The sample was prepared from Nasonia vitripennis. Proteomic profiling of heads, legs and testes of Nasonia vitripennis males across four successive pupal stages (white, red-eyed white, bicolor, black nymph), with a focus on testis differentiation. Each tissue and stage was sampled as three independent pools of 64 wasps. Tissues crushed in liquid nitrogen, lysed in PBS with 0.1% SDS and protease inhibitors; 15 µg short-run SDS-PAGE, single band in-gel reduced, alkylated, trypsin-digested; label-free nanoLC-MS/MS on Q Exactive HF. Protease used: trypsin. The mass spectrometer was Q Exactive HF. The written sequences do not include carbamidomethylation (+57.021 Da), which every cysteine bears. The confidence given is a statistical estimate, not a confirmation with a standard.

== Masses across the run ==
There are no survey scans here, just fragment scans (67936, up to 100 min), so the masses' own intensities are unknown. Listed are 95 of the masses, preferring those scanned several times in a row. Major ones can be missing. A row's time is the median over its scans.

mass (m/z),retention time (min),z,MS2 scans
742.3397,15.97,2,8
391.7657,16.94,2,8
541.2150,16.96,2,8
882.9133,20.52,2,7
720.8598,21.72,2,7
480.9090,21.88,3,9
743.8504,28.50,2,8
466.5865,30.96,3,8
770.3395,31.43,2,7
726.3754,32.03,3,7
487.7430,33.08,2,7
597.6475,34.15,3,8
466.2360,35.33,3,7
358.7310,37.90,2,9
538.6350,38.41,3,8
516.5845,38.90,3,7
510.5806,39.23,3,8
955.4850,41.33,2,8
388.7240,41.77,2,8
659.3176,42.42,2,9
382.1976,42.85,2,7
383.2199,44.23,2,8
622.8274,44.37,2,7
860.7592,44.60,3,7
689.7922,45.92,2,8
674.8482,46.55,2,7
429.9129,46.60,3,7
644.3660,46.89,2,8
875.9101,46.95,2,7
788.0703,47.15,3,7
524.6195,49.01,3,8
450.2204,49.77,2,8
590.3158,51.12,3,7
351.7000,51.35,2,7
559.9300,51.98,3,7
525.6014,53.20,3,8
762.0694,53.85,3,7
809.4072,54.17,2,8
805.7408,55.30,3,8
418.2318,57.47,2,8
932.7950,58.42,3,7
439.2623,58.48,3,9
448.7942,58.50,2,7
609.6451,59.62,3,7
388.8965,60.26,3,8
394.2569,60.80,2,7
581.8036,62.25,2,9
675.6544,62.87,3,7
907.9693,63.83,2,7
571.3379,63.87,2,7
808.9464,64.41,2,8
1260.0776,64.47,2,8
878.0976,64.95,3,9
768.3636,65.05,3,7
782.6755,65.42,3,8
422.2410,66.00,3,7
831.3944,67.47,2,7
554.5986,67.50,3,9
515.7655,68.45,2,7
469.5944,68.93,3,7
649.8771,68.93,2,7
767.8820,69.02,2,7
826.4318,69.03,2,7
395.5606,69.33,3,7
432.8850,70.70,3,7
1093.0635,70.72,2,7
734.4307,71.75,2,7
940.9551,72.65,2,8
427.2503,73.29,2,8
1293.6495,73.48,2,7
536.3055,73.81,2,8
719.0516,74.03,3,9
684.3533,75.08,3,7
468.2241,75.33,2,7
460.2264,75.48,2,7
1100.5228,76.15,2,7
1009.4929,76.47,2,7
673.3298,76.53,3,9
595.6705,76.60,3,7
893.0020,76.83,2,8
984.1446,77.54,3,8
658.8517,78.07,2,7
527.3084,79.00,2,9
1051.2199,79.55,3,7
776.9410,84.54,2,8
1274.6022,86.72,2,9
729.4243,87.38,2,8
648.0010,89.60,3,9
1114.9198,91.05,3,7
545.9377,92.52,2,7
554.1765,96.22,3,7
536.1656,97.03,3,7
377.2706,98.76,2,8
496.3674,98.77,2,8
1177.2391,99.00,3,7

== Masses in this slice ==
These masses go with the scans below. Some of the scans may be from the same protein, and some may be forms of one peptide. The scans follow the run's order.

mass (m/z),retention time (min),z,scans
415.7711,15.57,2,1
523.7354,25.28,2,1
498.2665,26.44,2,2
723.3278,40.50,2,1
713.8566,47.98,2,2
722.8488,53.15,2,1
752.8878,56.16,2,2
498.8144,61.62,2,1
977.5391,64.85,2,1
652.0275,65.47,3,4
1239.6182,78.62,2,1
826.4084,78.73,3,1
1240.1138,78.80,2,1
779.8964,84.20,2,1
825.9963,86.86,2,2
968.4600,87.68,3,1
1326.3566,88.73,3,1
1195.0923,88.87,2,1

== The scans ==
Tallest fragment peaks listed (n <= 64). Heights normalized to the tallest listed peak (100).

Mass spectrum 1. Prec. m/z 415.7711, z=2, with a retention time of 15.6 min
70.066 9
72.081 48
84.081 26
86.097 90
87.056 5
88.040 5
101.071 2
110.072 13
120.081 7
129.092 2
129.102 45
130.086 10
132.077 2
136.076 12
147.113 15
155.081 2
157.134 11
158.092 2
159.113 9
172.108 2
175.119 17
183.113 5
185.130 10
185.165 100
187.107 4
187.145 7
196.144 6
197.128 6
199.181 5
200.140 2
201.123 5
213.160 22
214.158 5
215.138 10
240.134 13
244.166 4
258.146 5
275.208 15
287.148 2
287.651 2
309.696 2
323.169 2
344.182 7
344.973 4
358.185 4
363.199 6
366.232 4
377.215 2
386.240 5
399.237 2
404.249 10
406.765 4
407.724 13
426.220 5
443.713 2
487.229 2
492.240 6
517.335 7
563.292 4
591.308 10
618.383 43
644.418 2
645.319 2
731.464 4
Shortlist:
1. VITIEKK	very strong
Identified fragments: [(185.165, "a2"), (86.097, "immonium L/I"), (72.081, "immonium V"), (129.102, "y1-18"), (618.383, "y5"), (84.081, "immonium K-17"), (213.160, "b2"), (147.113, "y1"), (275.208, "y2"), (240.134, "int. EK-18"), (404.249, "y3"), (215.138, "int. IT"), (130.086, "y1-17"), (187.145, "int. IT-28"), (344.182, "int. TIE"), (517.335, "y4"), (197.128, "int. IT-18"), (386.240, "y3-18"), (258.146, "int. EK"), (366.232, "y6(2+)"), (731.464, "y6"), (406.765, "prec-18(2+)"), (309.696, "y5(2+)")]

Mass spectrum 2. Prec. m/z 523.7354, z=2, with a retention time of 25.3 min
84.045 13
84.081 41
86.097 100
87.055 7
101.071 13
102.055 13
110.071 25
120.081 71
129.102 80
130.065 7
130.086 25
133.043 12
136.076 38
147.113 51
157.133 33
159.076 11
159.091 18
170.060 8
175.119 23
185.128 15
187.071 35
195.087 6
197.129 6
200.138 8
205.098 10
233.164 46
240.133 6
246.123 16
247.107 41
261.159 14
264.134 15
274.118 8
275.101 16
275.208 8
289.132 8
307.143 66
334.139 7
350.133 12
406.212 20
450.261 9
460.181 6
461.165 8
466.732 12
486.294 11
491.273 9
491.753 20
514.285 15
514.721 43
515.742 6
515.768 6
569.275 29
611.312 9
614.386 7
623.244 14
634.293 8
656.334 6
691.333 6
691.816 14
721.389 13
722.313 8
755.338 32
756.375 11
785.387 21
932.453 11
Shortlist:
1. QYGEYVCK	very strong
Identified fragments: [(129.102, "y1-18"), (307.143, "y2"), (147.113, "y1"), (84.081, "immonium K-17"), (136.076, "immonium Y"), (755.338, "y6"), (569.275, "y4"), (130.086, "y1-17"), (406.212, "y3"), (275.101, "b2-17"), (264.134, "a2"), (623.244, "b5-18"), (101.071, "a1"), (102.055, "immonium E"), (84.045, "immonium E-18"), (133.043, "immonium C(cam)"), (350.133, "int. YGE"), (461.165, "b4-17"), (289.132, "y2-18"), (722.313, "b6-18"), (274.118, "b2-18"), (460.181, "b4-18")]

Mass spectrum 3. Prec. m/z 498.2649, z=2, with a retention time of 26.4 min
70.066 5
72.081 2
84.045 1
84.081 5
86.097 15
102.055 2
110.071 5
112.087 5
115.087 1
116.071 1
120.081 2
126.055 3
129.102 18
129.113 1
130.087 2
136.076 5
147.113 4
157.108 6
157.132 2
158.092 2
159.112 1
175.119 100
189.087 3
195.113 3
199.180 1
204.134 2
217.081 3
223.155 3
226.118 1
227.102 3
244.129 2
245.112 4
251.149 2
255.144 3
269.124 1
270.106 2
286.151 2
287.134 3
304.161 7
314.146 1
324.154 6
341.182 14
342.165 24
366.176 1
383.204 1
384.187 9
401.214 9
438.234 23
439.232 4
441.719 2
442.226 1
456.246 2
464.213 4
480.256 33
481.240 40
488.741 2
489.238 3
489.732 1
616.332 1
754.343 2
Shortlist: no confident match

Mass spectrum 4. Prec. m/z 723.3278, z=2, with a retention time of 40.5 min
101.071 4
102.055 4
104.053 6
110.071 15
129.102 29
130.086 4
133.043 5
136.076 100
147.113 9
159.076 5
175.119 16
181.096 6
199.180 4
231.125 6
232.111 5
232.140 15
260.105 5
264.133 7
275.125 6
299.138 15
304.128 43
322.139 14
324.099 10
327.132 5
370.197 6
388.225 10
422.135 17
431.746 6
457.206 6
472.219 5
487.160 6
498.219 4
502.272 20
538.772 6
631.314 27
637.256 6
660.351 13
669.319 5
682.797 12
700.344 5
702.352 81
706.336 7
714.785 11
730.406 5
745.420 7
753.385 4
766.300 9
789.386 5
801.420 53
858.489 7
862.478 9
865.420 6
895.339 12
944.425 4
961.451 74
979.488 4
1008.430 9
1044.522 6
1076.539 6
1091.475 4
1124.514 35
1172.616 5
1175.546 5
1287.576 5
Shortlist:
1. GTYYCVAENGVGR	very strong
Identified fragments: [(136.076, "immonium Y"), (702.352, "y7"), (961.451, "y9"), (801.420, "y8"), (304.128, "b3-18"), (1124.514, "y10"), (631.314, "y6"), (502.272, "y5"), (175.119, "y1"), (299.138, "int. YY-28"), (232.140, "y2"), (322.139, "b3"), (388.225, "y4"), (324.099, "int. YC"), (487.160, "int. YYC"), (133.043, "immonium C(cam)"), (1287.576, "y11"), (260.105, "int. CV"), (232.111, "int. CV-28"), (159.076, "b2"), (472.219, "y9-18(2+)"), (327.132, "int. YY"), (944.425, "y9-17"), (102.055, "immonium E")]

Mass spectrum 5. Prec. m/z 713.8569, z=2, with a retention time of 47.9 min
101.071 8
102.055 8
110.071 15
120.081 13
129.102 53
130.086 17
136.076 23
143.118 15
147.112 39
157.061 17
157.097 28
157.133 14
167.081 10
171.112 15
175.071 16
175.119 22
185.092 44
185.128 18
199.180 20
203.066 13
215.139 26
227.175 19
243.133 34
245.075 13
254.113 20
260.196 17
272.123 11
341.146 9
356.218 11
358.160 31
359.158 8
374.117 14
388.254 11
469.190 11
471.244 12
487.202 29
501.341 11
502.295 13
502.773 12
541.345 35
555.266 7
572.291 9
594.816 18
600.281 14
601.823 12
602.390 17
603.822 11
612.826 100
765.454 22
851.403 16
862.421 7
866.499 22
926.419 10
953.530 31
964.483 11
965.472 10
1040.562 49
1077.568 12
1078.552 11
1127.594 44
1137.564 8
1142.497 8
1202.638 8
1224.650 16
Shortlist:
1. SDPSSSTYTLQIK	very strong
Identified fragments: [(612.826, "y11(2+)"), (129.102, "y1-18"), (1040.562, "y9"), (1127.594, "y10"), (147.112, "y1"), (953.530, "y8"), (136.076, "immonium Y"), (866.499, "y7"), (765.454, "y6"), (130.086, "y1-17"), (602.390, "y5"), (260.196, "y2"), (175.071, "a2"), (1224.650, "y11"), (203.066, "b2"), (603.822, "y11-18(2+)"), (388.254, "y3"), (501.341, "y4"), (272.123, "a3"), (359.158, "int. PSSS"), (101.071, "immonium Q")]

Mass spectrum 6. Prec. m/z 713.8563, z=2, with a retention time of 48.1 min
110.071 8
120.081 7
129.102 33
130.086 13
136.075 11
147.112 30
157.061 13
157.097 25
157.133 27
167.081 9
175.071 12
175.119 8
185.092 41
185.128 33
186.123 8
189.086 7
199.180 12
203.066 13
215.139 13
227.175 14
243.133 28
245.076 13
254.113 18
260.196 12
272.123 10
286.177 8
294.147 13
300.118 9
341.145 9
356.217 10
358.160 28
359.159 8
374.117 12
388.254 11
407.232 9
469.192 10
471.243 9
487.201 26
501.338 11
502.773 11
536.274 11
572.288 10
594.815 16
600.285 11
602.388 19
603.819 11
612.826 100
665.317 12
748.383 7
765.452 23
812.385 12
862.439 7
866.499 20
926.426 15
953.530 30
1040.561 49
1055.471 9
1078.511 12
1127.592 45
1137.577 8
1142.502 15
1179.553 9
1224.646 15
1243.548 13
Same precursor as scan 5 and at about the same time. The peaks in common include that scan's y5, y6, y7, y8, y9, y10, y11 and y11(2+).
Shortlist:
1. SDPSSSTYTLQIK	very strong
Identified fragments: [(612.826, "y11(2+)"), (1040.561, "y9"), (1127.592, "y10"), (185.092, "int. PS"), (129.102, "y1-18"), (147.112, "y1"), (953.530, "y8"), (157.097, "int. PS-28"), (765.452, "y6"), (866.499, "y7"), (602.388, "y5"), (1224.646, "y11"), (130.086, "y1-17"), (215.139, "int. TL"), (203.066, "b2"), (175.071, "a2"), (260.196, "y2"), (603.819, "y11-18(2+)"), (388.254, "y3"), (136.075, "immonium Y"), (501.338, "y4"), (272.123, "a3"), (300.118, "b3"), (167.081, "int. PS-18"), (359.159, "int. PSSS"), (189.086, "int. ST")]

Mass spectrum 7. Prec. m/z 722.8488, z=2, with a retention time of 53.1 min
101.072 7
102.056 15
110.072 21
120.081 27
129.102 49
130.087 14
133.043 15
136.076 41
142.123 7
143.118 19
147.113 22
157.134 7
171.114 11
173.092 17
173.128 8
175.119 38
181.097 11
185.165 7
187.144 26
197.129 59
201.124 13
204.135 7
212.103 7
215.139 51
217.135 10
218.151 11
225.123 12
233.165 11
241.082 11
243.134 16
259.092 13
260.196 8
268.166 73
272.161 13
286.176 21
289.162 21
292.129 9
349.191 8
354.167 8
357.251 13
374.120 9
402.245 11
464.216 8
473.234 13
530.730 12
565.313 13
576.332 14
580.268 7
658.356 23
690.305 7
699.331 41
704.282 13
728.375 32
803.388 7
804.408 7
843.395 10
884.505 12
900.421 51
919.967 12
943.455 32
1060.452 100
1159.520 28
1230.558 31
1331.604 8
Shortlist:
1. ITAVCGDYYIGGR	very strong
Identified fragments: [(1060.452, "y9"), (268.166, "b3-18"), (197.129, "b2-18"), (215.139, "b2"), (900.421, "y8"), (136.076, "immonium Y"), (175.119, "y1"), (728.375, "y6"), (1230.558, "y11"), (1159.520, "y10"), (187.144, "a2"), (289.162, "y3"), (286.176, "b3"), (143.118, "int. AV-28"), (173.092, "int. TA"), (133.043, "immonium C(cam)"), (272.161, "int. TAV"), (565.313, "y5"), (530.730, "y9(2+)"), (171.114, "int. AV"), (402.245, "y4"), (843.395, "y7"), (1331.604, "y12"), (580.268, "y10(2+)")]

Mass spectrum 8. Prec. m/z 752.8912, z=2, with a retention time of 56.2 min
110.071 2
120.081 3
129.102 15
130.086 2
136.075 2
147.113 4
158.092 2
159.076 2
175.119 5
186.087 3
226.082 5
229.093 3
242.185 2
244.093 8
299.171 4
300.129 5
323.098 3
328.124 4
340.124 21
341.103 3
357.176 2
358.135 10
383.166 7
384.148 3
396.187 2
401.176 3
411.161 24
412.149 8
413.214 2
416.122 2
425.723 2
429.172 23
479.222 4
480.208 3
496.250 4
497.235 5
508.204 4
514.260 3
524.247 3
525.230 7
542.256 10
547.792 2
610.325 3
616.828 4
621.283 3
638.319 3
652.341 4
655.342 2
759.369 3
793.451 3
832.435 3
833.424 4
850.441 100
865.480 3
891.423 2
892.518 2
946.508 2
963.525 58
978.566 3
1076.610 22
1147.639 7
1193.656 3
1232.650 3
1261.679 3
Shortlist:
1. ENNAILPTGGSIYR	very strong
Identified fragments: [(850.441, "y8"), (963.525, "y9"), (411.161, "b4-18"), (429.172, "b4"), (1076.610, "y10"), (340.124, "b3-18"), (358.135, "b3"), (542.256, "b5"), (244.093, "b2"), (412.149, "b4-17"), (1147.639, "y11"), (525.230, "b5-17"), (175.119, "y1"), (226.082, "b2-18"), (300.129, "int. NNA"), (299.171, "int. NAI"), (652.341, "y6"), (524.247, "b5-18"), (401.176, "a4"), (514.260, "a5"), (229.093, "int. NN"), (186.087, "int. NA"), (832.435, "y8-18"), (1261.679, "y12"), (638.319, "b6-17"), (136.075, "immonium Y"), (159.076, "int. TG"), (413.214, "int. NNAI"), (655.342, "b6"), (425.723, "y8(2+)"), (158.092, "y1-17")]

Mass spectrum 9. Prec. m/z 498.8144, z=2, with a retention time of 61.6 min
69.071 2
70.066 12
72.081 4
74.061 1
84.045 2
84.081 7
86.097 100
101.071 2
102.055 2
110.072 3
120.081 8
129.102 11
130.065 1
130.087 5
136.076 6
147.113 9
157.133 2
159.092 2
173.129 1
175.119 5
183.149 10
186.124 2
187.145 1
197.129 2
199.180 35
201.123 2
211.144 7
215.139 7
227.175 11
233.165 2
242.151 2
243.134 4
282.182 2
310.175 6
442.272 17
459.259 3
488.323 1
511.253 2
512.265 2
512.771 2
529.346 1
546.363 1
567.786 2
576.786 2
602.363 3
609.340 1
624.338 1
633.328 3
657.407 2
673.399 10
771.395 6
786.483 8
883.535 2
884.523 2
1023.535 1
Shortlist:
1. IPLANSLLR	very strong
Identified fragments: [(86.097, "immonium L/I"), (199.180, "int. LL-28"), (442.272, "y8(2+)"), (70.066, "immonium P"), (227.175, "int. LL"), (673.399, "y6"), (183.149, "a2"), (786.483, "y7"), (211.144, "b2"), (175.119, "y1"), (602.363, "y5"), (883.535, "y8"), (201.123, "int. SL"), (282.182, "int. PLA"), (488.323, "y4"), (173.129, "int. SL-28")]

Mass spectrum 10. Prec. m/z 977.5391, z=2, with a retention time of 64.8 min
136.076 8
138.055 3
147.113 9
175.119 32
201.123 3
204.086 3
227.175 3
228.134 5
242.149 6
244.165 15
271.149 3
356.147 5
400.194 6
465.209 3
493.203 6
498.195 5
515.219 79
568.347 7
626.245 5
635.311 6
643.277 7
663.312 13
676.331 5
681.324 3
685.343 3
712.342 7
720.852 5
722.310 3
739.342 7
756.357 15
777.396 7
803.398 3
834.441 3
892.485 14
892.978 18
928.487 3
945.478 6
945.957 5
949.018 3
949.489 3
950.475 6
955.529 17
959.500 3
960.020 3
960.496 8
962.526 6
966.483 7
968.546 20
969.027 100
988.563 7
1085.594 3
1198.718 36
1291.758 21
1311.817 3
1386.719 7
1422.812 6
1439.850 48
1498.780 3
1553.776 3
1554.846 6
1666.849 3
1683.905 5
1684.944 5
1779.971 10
Shortlist:
1. NREDQLPISTNTALIIR	very strong
Identified fragments: [(969.027, "prec-17(2+)"), (515.219, "b4"), (1439.850, "y13"), (1198.718, "y11"), (175.119, "y1"), (968.546, "prec-18(2+)"), (756.357, "b6"), (1779.971, "b16"), (739.342, "b6-17"), (988.563, "y9"), (966.483, "b8"), (712.342, "b13-17(2+)"), (777.396, "b14(2+)"), (643.277, "b5"), (1554.846, "y14"), (242.149, "int. QL"), (1422.812, "y13-17"), (400.194, "b3"), (498.195, "b4-17"), (1683.905, "y15"), (720.852, "b13(2+)"), (676.331, "b12-18(2+)"), (626.245, "b5-17"), (201.123, "int. IS"), (949.489, "b8-17"), (1311.817, "y12"), (227.175, "int. LI"), (685.343, "b12(2+)"), (271.149, "b2"), (1553.776, "b14"), (1666.849, "b15")]

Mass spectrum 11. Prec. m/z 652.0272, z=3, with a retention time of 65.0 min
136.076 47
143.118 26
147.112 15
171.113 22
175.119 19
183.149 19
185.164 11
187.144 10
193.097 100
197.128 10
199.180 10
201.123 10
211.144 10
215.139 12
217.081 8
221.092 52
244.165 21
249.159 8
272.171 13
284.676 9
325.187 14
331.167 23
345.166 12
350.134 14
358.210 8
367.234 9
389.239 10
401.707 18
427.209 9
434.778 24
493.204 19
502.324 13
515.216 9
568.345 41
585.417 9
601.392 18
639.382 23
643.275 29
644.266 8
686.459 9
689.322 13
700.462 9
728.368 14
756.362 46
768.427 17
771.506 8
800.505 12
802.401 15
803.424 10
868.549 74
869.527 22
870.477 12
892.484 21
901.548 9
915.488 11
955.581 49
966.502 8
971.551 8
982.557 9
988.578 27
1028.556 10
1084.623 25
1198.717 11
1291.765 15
The same neutral mass as scan 10, at another charge and at about the same time. Recurring here: scan 10's b4, b5, b6, b8, y1, y9 and y11.
Shortlist:
1. NREDQLPISTNTALIIR	very strong
Identified fragments: [(756.362, "b6"), (643.275, "b5"), (988.578, "y9"), (1084.623, "y10-17"), (175.119, "y1"), (728.368, "a6"), (800.505, "y7"), (1198.717, "y11"), (901.548, "y8"), (585.417, "y5"), (686.459, "y6"), (427.209, "b7(2+)"), (515.216, "b4"), (971.551, "y9-17"), (966.502, "b8")]
Probably co-isolated: VAPEEHPVLLTEAPLNPK, 3+, precursor 652.03. Ions: y1 147.112, b2 171.113, y2 244.165, y3 358.210, y5 568.345, y6 639.382, y7 768.427, y9 982.557, y12 1291.765

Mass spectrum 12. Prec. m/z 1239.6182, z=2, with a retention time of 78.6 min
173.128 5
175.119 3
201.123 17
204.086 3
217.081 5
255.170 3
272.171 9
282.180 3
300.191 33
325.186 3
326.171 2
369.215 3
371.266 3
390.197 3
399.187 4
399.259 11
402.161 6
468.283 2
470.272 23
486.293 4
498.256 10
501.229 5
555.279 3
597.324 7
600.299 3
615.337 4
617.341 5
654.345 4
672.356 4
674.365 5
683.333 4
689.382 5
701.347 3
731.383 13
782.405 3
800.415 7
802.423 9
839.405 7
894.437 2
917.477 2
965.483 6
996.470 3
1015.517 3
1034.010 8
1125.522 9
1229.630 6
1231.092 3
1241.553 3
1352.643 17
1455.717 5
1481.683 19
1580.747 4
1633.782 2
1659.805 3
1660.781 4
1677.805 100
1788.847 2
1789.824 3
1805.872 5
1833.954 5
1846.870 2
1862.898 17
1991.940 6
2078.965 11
Shortlist:
1. SLVVSEGQPVELNCYAGGFPTPR via the M+1 peak	very strong
Identified fragments: [(1677.805, "y15"), (300.191, "b3"), (470.272, "y4"), (1481.683, "y13"), (201.123, "b2"), (1352.643, "y12"), (1862.898, "y17"), (731.383, "y7"), (399.259, "b4"), (2078.965, "y19"), (272.171, "y2"), (802.423, "y8"), (1125.522, "y10"), (597.324, "b6-18"), (800.415, "b8"), (839.405, "y15(2+)"), (965.483, "y9"), (402.161, "int. SEGQ"), (1991.940, "y18"), (173.128, "a2"), (617.341, "y5"), (674.365, "y6"), (1805.872, "y16"), (217.081, "int. SE"), (486.293, "b5"), (1660.781, "y15-17"), (672.356, "b7"), (1580.747, "y14"), (654.345, "b7-18"), (615.337, "b6"), (782.405, "b8-18"), (996.470, "y18(2+)"), (175.119, "y1"), (325.186, "int. QPV"), (1659.805, "y15-18"), (282.180, "b3-18"), (371.266, "a4"), (468.283, "b5-18"), (326.171, "int. PVE"), (1788.847, "y16-17"), (894.437, "y16-18(2+)")]

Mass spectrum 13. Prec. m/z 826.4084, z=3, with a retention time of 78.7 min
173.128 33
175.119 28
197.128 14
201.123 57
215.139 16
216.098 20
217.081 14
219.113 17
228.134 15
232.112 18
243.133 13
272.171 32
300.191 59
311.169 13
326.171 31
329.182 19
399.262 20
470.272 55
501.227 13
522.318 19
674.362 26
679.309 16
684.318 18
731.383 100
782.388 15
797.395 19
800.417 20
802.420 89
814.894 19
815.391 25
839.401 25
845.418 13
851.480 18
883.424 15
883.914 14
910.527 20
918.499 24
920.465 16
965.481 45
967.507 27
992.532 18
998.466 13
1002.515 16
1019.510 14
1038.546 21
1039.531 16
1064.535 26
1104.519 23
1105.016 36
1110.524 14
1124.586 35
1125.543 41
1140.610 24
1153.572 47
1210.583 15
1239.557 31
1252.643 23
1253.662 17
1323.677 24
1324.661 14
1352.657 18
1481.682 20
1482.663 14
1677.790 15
Shortlist:
1. SLVVSEGQPVELNCYAGGFPTPR	very strong
Identified fragments: [(731.383, "y7"), (802.420, "y8"), (300.191, "b3"), (201.123, "b2"), (470.272, "y4"), (965.481, "y9"), (173.128, "a2"), (272.171, "y2"), (326.171, "int. PVE"), (1239.557, "y11"), (175.119, "y1"), (674.362, "y6"), (839.401, "y15(2+)"), (800.417, "b8"), (1481.682, "y13"), (399.262, "b4"), (797.395, "y22(3+)"), (215.139, "int. EL-28"), (228.134, "int. LN"), (1677.790, "y15"), (197.128, "int. PV"), (217.081, "int. SE"), (243.133, "int. EL")]

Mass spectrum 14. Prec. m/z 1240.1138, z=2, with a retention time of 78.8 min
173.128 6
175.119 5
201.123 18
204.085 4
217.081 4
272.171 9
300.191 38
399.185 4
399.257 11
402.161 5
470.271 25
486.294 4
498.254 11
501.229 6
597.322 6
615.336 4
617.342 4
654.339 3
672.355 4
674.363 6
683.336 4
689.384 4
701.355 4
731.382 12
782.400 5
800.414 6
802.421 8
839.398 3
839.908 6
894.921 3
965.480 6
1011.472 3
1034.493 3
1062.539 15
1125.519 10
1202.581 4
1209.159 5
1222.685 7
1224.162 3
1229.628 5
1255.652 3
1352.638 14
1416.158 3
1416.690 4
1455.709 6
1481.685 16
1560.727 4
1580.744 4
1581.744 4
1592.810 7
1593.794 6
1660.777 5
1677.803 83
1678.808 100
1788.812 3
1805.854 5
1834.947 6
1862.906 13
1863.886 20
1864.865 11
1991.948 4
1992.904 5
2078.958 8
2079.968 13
Shortlist:
1. SLVVSEGQPVELNCYAGGFPTPR via the M+2 peak	very strong
Identified fragments: [(1678.808, "y15 13C"), (1677.803, "y15"), (300.191, "b3"), (470.271, "y4"), (201.123, "b2"), (1481.685, "y13"), (1352.638, "y12"), (2079.968, "y19 13C"), (731.382, "y7"), (399.257, "b4"), (1125.519, "y10"), (272.171, "y2"), (2078.958, "y19"), (802.421, "y8"), (173.128, "a2"), (800.414, "b8"), (965.480, "y9"), (597.322, "b6-18"), (674.363, "y6"), (175.119, "y1"), (1660.777, "y15-17"), (782.400, "b8-18"), (402.161, "int. SEGQ"), (1805.854, "y16"), (486.294, "b5"), (672.355, "b7"), (217.081, "int. SE"), (617.342, "y5"), (1581.744, "y14 13C"), (615.336, "b6"), (1991.948, "y18"), (1580.744, "y14"), (654.339, "b7-18"), (839.398, "y15(2+)"), (894.921, "y16-17(2+)")]

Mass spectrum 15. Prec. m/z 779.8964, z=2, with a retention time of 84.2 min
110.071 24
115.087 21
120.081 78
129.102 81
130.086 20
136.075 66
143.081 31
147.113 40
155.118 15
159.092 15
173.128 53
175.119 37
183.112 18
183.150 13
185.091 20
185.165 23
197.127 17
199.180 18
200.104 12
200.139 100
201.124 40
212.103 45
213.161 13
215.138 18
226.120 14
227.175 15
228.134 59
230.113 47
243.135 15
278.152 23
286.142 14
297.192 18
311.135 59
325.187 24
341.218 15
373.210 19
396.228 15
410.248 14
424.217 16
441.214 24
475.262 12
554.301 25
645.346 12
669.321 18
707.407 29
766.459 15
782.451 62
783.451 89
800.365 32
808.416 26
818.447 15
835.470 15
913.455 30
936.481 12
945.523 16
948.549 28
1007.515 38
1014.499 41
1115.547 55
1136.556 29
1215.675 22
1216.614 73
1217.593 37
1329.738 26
Shortlist:
1. AASLTTTLMDLYMK	very strong
Identified fragments: [(129.102, "y1-18"), (136.075, "immonium Y"), (1115.547, "y9"), (230.113, "b3"), (212.103, "b3-18"), (1014.499, "y8"), (147.113, "y1"), (800.365, "y6"), (143.081, "b2"), (913.455, "y7"), (554.301, "y4"), (325.187, "b4-18"), (441.214, "y3"), (278.152, "y2"), (115.087, "a2"), (130.086, "y1-17"), (373.210, "int. ASLT"), (669.321, "y5")]
Probably co-isolated: VLGLHFVGPNAGEVIQGFATAIK, 3+, precursor 780.10. Ions: b2 213.161, y7 707.407, b7 766.459, y8 835.470, y9 948.549

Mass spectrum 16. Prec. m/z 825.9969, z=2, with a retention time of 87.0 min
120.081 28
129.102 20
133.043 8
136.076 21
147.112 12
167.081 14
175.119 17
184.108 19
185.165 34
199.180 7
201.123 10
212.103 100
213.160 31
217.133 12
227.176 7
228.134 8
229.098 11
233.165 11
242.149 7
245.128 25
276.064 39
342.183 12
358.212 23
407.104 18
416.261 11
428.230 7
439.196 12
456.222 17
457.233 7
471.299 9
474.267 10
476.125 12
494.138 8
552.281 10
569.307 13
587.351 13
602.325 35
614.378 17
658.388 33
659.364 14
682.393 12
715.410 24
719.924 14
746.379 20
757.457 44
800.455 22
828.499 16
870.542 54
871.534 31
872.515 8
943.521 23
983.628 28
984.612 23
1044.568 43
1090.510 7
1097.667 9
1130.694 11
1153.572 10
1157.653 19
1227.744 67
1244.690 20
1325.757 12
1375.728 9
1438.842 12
Shortlist:
1. LVPNPFIIVALNNVK	very strong
Identified fragments: [(1227.744, "y11"), (870.542, "y8"), (757.457, "y7"), (185.165, "a2"), (658.388, "y6"), (213.160, "b2"), (120.081, "immonium F"), (983.628, "y9"), (358.212, "int. PFI"), (129.102, "y1-18"), (614.378, "y11(2+)"), (456.222, "int. PNPF"), (719.924, "y13(2+)"), (587.351, "y5"), (569.307, "int. PNPFI"), (1438.842, "y13"), (147.112, "y1"), (682.393, "int. PNPFII"), (1130.694, "y10"), (474.267, "y4"), (471.299, "int. PFII")]

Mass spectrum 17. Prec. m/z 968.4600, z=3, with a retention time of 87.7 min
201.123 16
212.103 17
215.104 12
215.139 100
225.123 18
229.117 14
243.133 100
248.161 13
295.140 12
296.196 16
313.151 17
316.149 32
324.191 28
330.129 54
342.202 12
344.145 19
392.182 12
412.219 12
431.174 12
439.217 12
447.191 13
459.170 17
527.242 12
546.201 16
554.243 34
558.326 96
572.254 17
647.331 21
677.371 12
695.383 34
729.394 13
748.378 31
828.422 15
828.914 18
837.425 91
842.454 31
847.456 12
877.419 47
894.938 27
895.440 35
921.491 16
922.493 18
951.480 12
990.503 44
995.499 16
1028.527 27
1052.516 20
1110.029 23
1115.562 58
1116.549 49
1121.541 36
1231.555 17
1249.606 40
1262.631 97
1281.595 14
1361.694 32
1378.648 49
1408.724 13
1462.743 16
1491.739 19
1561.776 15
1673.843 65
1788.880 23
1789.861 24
Shortlist:
1. ELVDDLDDSIDPNTVFSWFHPNVTK	very strong
Identified fragments: [(215.139, "a2"), (243.133, "b2"), (1262.631, "y10"), (558.326, "y5"), (837.425, "y14(2+)"), (1673.843, "y14"), (1115.562, "y9"), (330.129, "int. VDD"), (1378.648, "y24-18(2+)"), (895.440, "y15(2+) 13C"), (695.383, "y6"), (554.243, "b5-18"), (1361.694, "y11"), (842.454, "y7"), (324.191, "b3-18"), (894.938, "y15(2+)"), (1028.527, "y8"), (1110.029, "y19(2+)"), (1788.880, "y15"), (1052.516, "y18(2+)"), (344.145, "int. DDL"), (225.123, "b2-18"), (828.914, "y14-17(2+)"), (459.170, "int. DDLD"), (212.103, "int. PN"), (313.151, "int. PNT"), (572.254, "b5"), (201.123, "int. SI"), (1462.743, "y12"), (828.422, "y14-18(2+)"), (1281.595, "y22(2+)"), (229.117, "int. DL"), (248.161, "y2"), (431.174, "int. LDDS"), (951.480, "y16(2+)"), (295.140, "int. PNT-18"), (342.202, "b3"), (215.104, "int. VD"), (412.219, "int. PNTV"), (677.371, "y6-18"), (439.217, "b4-18")]
Probably co-isolated: SVEMLEQMIETGMNVAR, 2+, precursor 969.46. Ions: b3 316.149, b4 447.191, y6 647.331, y7 748.378, y8 877.419, y9 990.503, y10 1121.541, y11 1249.606

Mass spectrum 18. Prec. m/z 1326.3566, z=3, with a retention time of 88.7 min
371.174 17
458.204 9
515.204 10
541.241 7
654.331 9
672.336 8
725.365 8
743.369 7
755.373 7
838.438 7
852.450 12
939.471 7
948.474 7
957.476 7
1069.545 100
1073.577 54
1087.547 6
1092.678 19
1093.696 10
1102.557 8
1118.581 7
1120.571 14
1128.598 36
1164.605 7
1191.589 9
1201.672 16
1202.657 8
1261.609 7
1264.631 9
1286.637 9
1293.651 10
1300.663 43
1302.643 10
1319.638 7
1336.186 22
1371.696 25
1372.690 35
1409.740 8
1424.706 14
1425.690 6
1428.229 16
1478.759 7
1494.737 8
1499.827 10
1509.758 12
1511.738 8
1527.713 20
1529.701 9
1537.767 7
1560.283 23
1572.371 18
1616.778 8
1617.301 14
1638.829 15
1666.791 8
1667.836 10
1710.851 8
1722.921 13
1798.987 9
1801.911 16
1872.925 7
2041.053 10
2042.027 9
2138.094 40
Shortlist:
1. ALPCLSTITYLAAPNSETASDWINALKPLCVSQLTR via the M+2 peak	strong
Identified fragments: [(1073.577, "y9"), (1300.663, "y23(2+)"), (1371.696, "y25(2+)"), (1560.283, "y28(2+)"), (1336.186, "y24(2+)"), (371.174, "int. LPC"), (1201.672, "y10"), (1428.229, "y26(2+)"), (1120.571, "b10"), (1509.758, "y27(2+)"), (1499.827, "y13"), (458.204, "int. PCLS"), (1798.987, "y15"), (1102.557, "b10-18"), (725.365, "b7-18"), (672.336, "int. PCLSTI"), (1710.851, "y31(2+)"), (838.438, "b8-18"), (743.369, "b7")]

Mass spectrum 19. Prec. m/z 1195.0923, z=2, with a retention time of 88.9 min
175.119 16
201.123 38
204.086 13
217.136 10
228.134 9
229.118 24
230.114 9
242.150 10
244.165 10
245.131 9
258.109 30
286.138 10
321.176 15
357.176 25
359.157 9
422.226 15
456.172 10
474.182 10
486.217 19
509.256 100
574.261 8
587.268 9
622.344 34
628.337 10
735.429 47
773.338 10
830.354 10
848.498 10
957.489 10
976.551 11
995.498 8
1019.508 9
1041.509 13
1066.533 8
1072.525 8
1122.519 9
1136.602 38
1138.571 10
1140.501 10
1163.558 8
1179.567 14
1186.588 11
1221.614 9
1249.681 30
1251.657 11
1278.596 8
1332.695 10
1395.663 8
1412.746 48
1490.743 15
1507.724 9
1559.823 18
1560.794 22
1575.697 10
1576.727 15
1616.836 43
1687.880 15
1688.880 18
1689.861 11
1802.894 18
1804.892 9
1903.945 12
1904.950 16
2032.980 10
Shortlist:
1. DIQETDAGFYLCQILISTSSK	strong
Identified fragments: [(509.256, "y5"), (1412.746, "y12"), (735.429, "y7"), (1616.836, "y14"), (201.123, "a2"), (1136.602, "y10"), (622.344, "y6"), (1249.681, "y11"), (258.109, "int. QE"), (357.176, "b3"), (229.118, "b2"), (486.217, "b4"), (1802.894, "y16"), (1688.880, "y15 13C"), (1559.823, "y13"), (1904.950, "y17 13C"), (1687.880, "y15"), (321.176, "y3"), (422.226, "y4"), (1903.945, "y17"), (1186.588, "prec-17(2+)"), (976.551, "y9"), (848.498, "y8"), (242.150, "int. IQ"), (773.338, "b7"), (2032.980, "y18"), (474.182, "int. QETD"), (830.354, "b8"), (1140.501, "b10"), (359.157, "int. QET"), (587.268, "b5"), (230.114, "int. QE-28"), (1072.525, "y19-17(2+)")]

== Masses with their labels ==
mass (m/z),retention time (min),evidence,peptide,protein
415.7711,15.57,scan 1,VITIEKK,Ig-like domain-containing protein (A0A7M7GEW9)
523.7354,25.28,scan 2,QYGEYVCK,Ig-like domain-containing protein (A0A7M7GEW9)
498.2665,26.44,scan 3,unlabelled,-
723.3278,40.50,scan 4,GTYYCVAENGVGR,Ig-like domain-containing protein (A0A7M7GEW9)
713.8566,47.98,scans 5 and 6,SDPSSSTYTLQIK,Ig-like domain-containing protein (A0A7M7GEW9)
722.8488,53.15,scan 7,ITAVCGDYYIGGR,Ras GTPase-activating protein 1 (A0A7M7Q9Z1)
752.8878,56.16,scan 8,ENNAILPTGGSIYR,Ig-like domain-containing protein (A0A7M7GEW9)
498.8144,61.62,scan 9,IPLANSLLR,Ras GTPase-activating protein 1 (A0A7M7Q9Z1)
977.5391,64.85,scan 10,NREDQLPISTNTALIIR,Ig-like domain-containing protein (A0A7M7GEW9)
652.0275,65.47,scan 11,NREDQLPISTNTALIIR,Ig-like domain-containing protein (A0A7M7GEW9)
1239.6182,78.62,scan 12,SLVVSEGQPVELNCYAGGFPTPR via the M+1 peak,Ig-like domain-containing protein (A0A7M7GEW9)
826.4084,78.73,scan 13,SLVVSEGQPVELNCYAGGFPTPR,Ig-like domain-containing protein (A0A7M7GEW9)
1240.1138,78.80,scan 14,SLVVSEGQPVELNCYAGGFPTPR via the M+2 peak,Ig-like domain-containing protein (A0A7M7GEW9)
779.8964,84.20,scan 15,AASLTTTLMDLYMK,Ras GTPase-activating protein 1 (A0A7M7Q9Z1)
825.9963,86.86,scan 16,LVPNPFIIVALNNVK,Ras GTPase-activating protein 1 (A0A7M7Q9Z1)
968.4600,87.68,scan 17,ELVDDLDDSIDPNTVFSWFHPNVTK,Ras GTPase-activating protein 1 (A0A7M7Q9Z1)
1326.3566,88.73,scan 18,ALPCLSTITYLAAPNSETASDWINALKPLCVSQLTR via the M+2 peak,Ras GTPase-activating protein 1 (A0A7M7Q9Z1)
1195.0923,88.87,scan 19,DIQETDAGFYLCQILISTSSK,Ig-like domain-containing protein (A0A7M7GEW9)

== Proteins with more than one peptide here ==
- Scans 1, 2, 4, 5, 6, 8, 10, 11, 12, 13, 14 and 19: 8 peptides of Ig-like domain-containing protein (100121356, A0A7M7GEW9). These scans cover residues 61-77, 85-118, 140-162, 168-181, 196-208 and 286-300 of its 361 residues.
- Scans 7, 9, 15, 16, 17 and 18: 6 peptides of Ras GTPase-activating protein 1 (A0A7M7Q9Z1). These scans cover residues 127-139, 229-253, 447-482, 509-523, 647-655 and 687-700 of its 943 residues.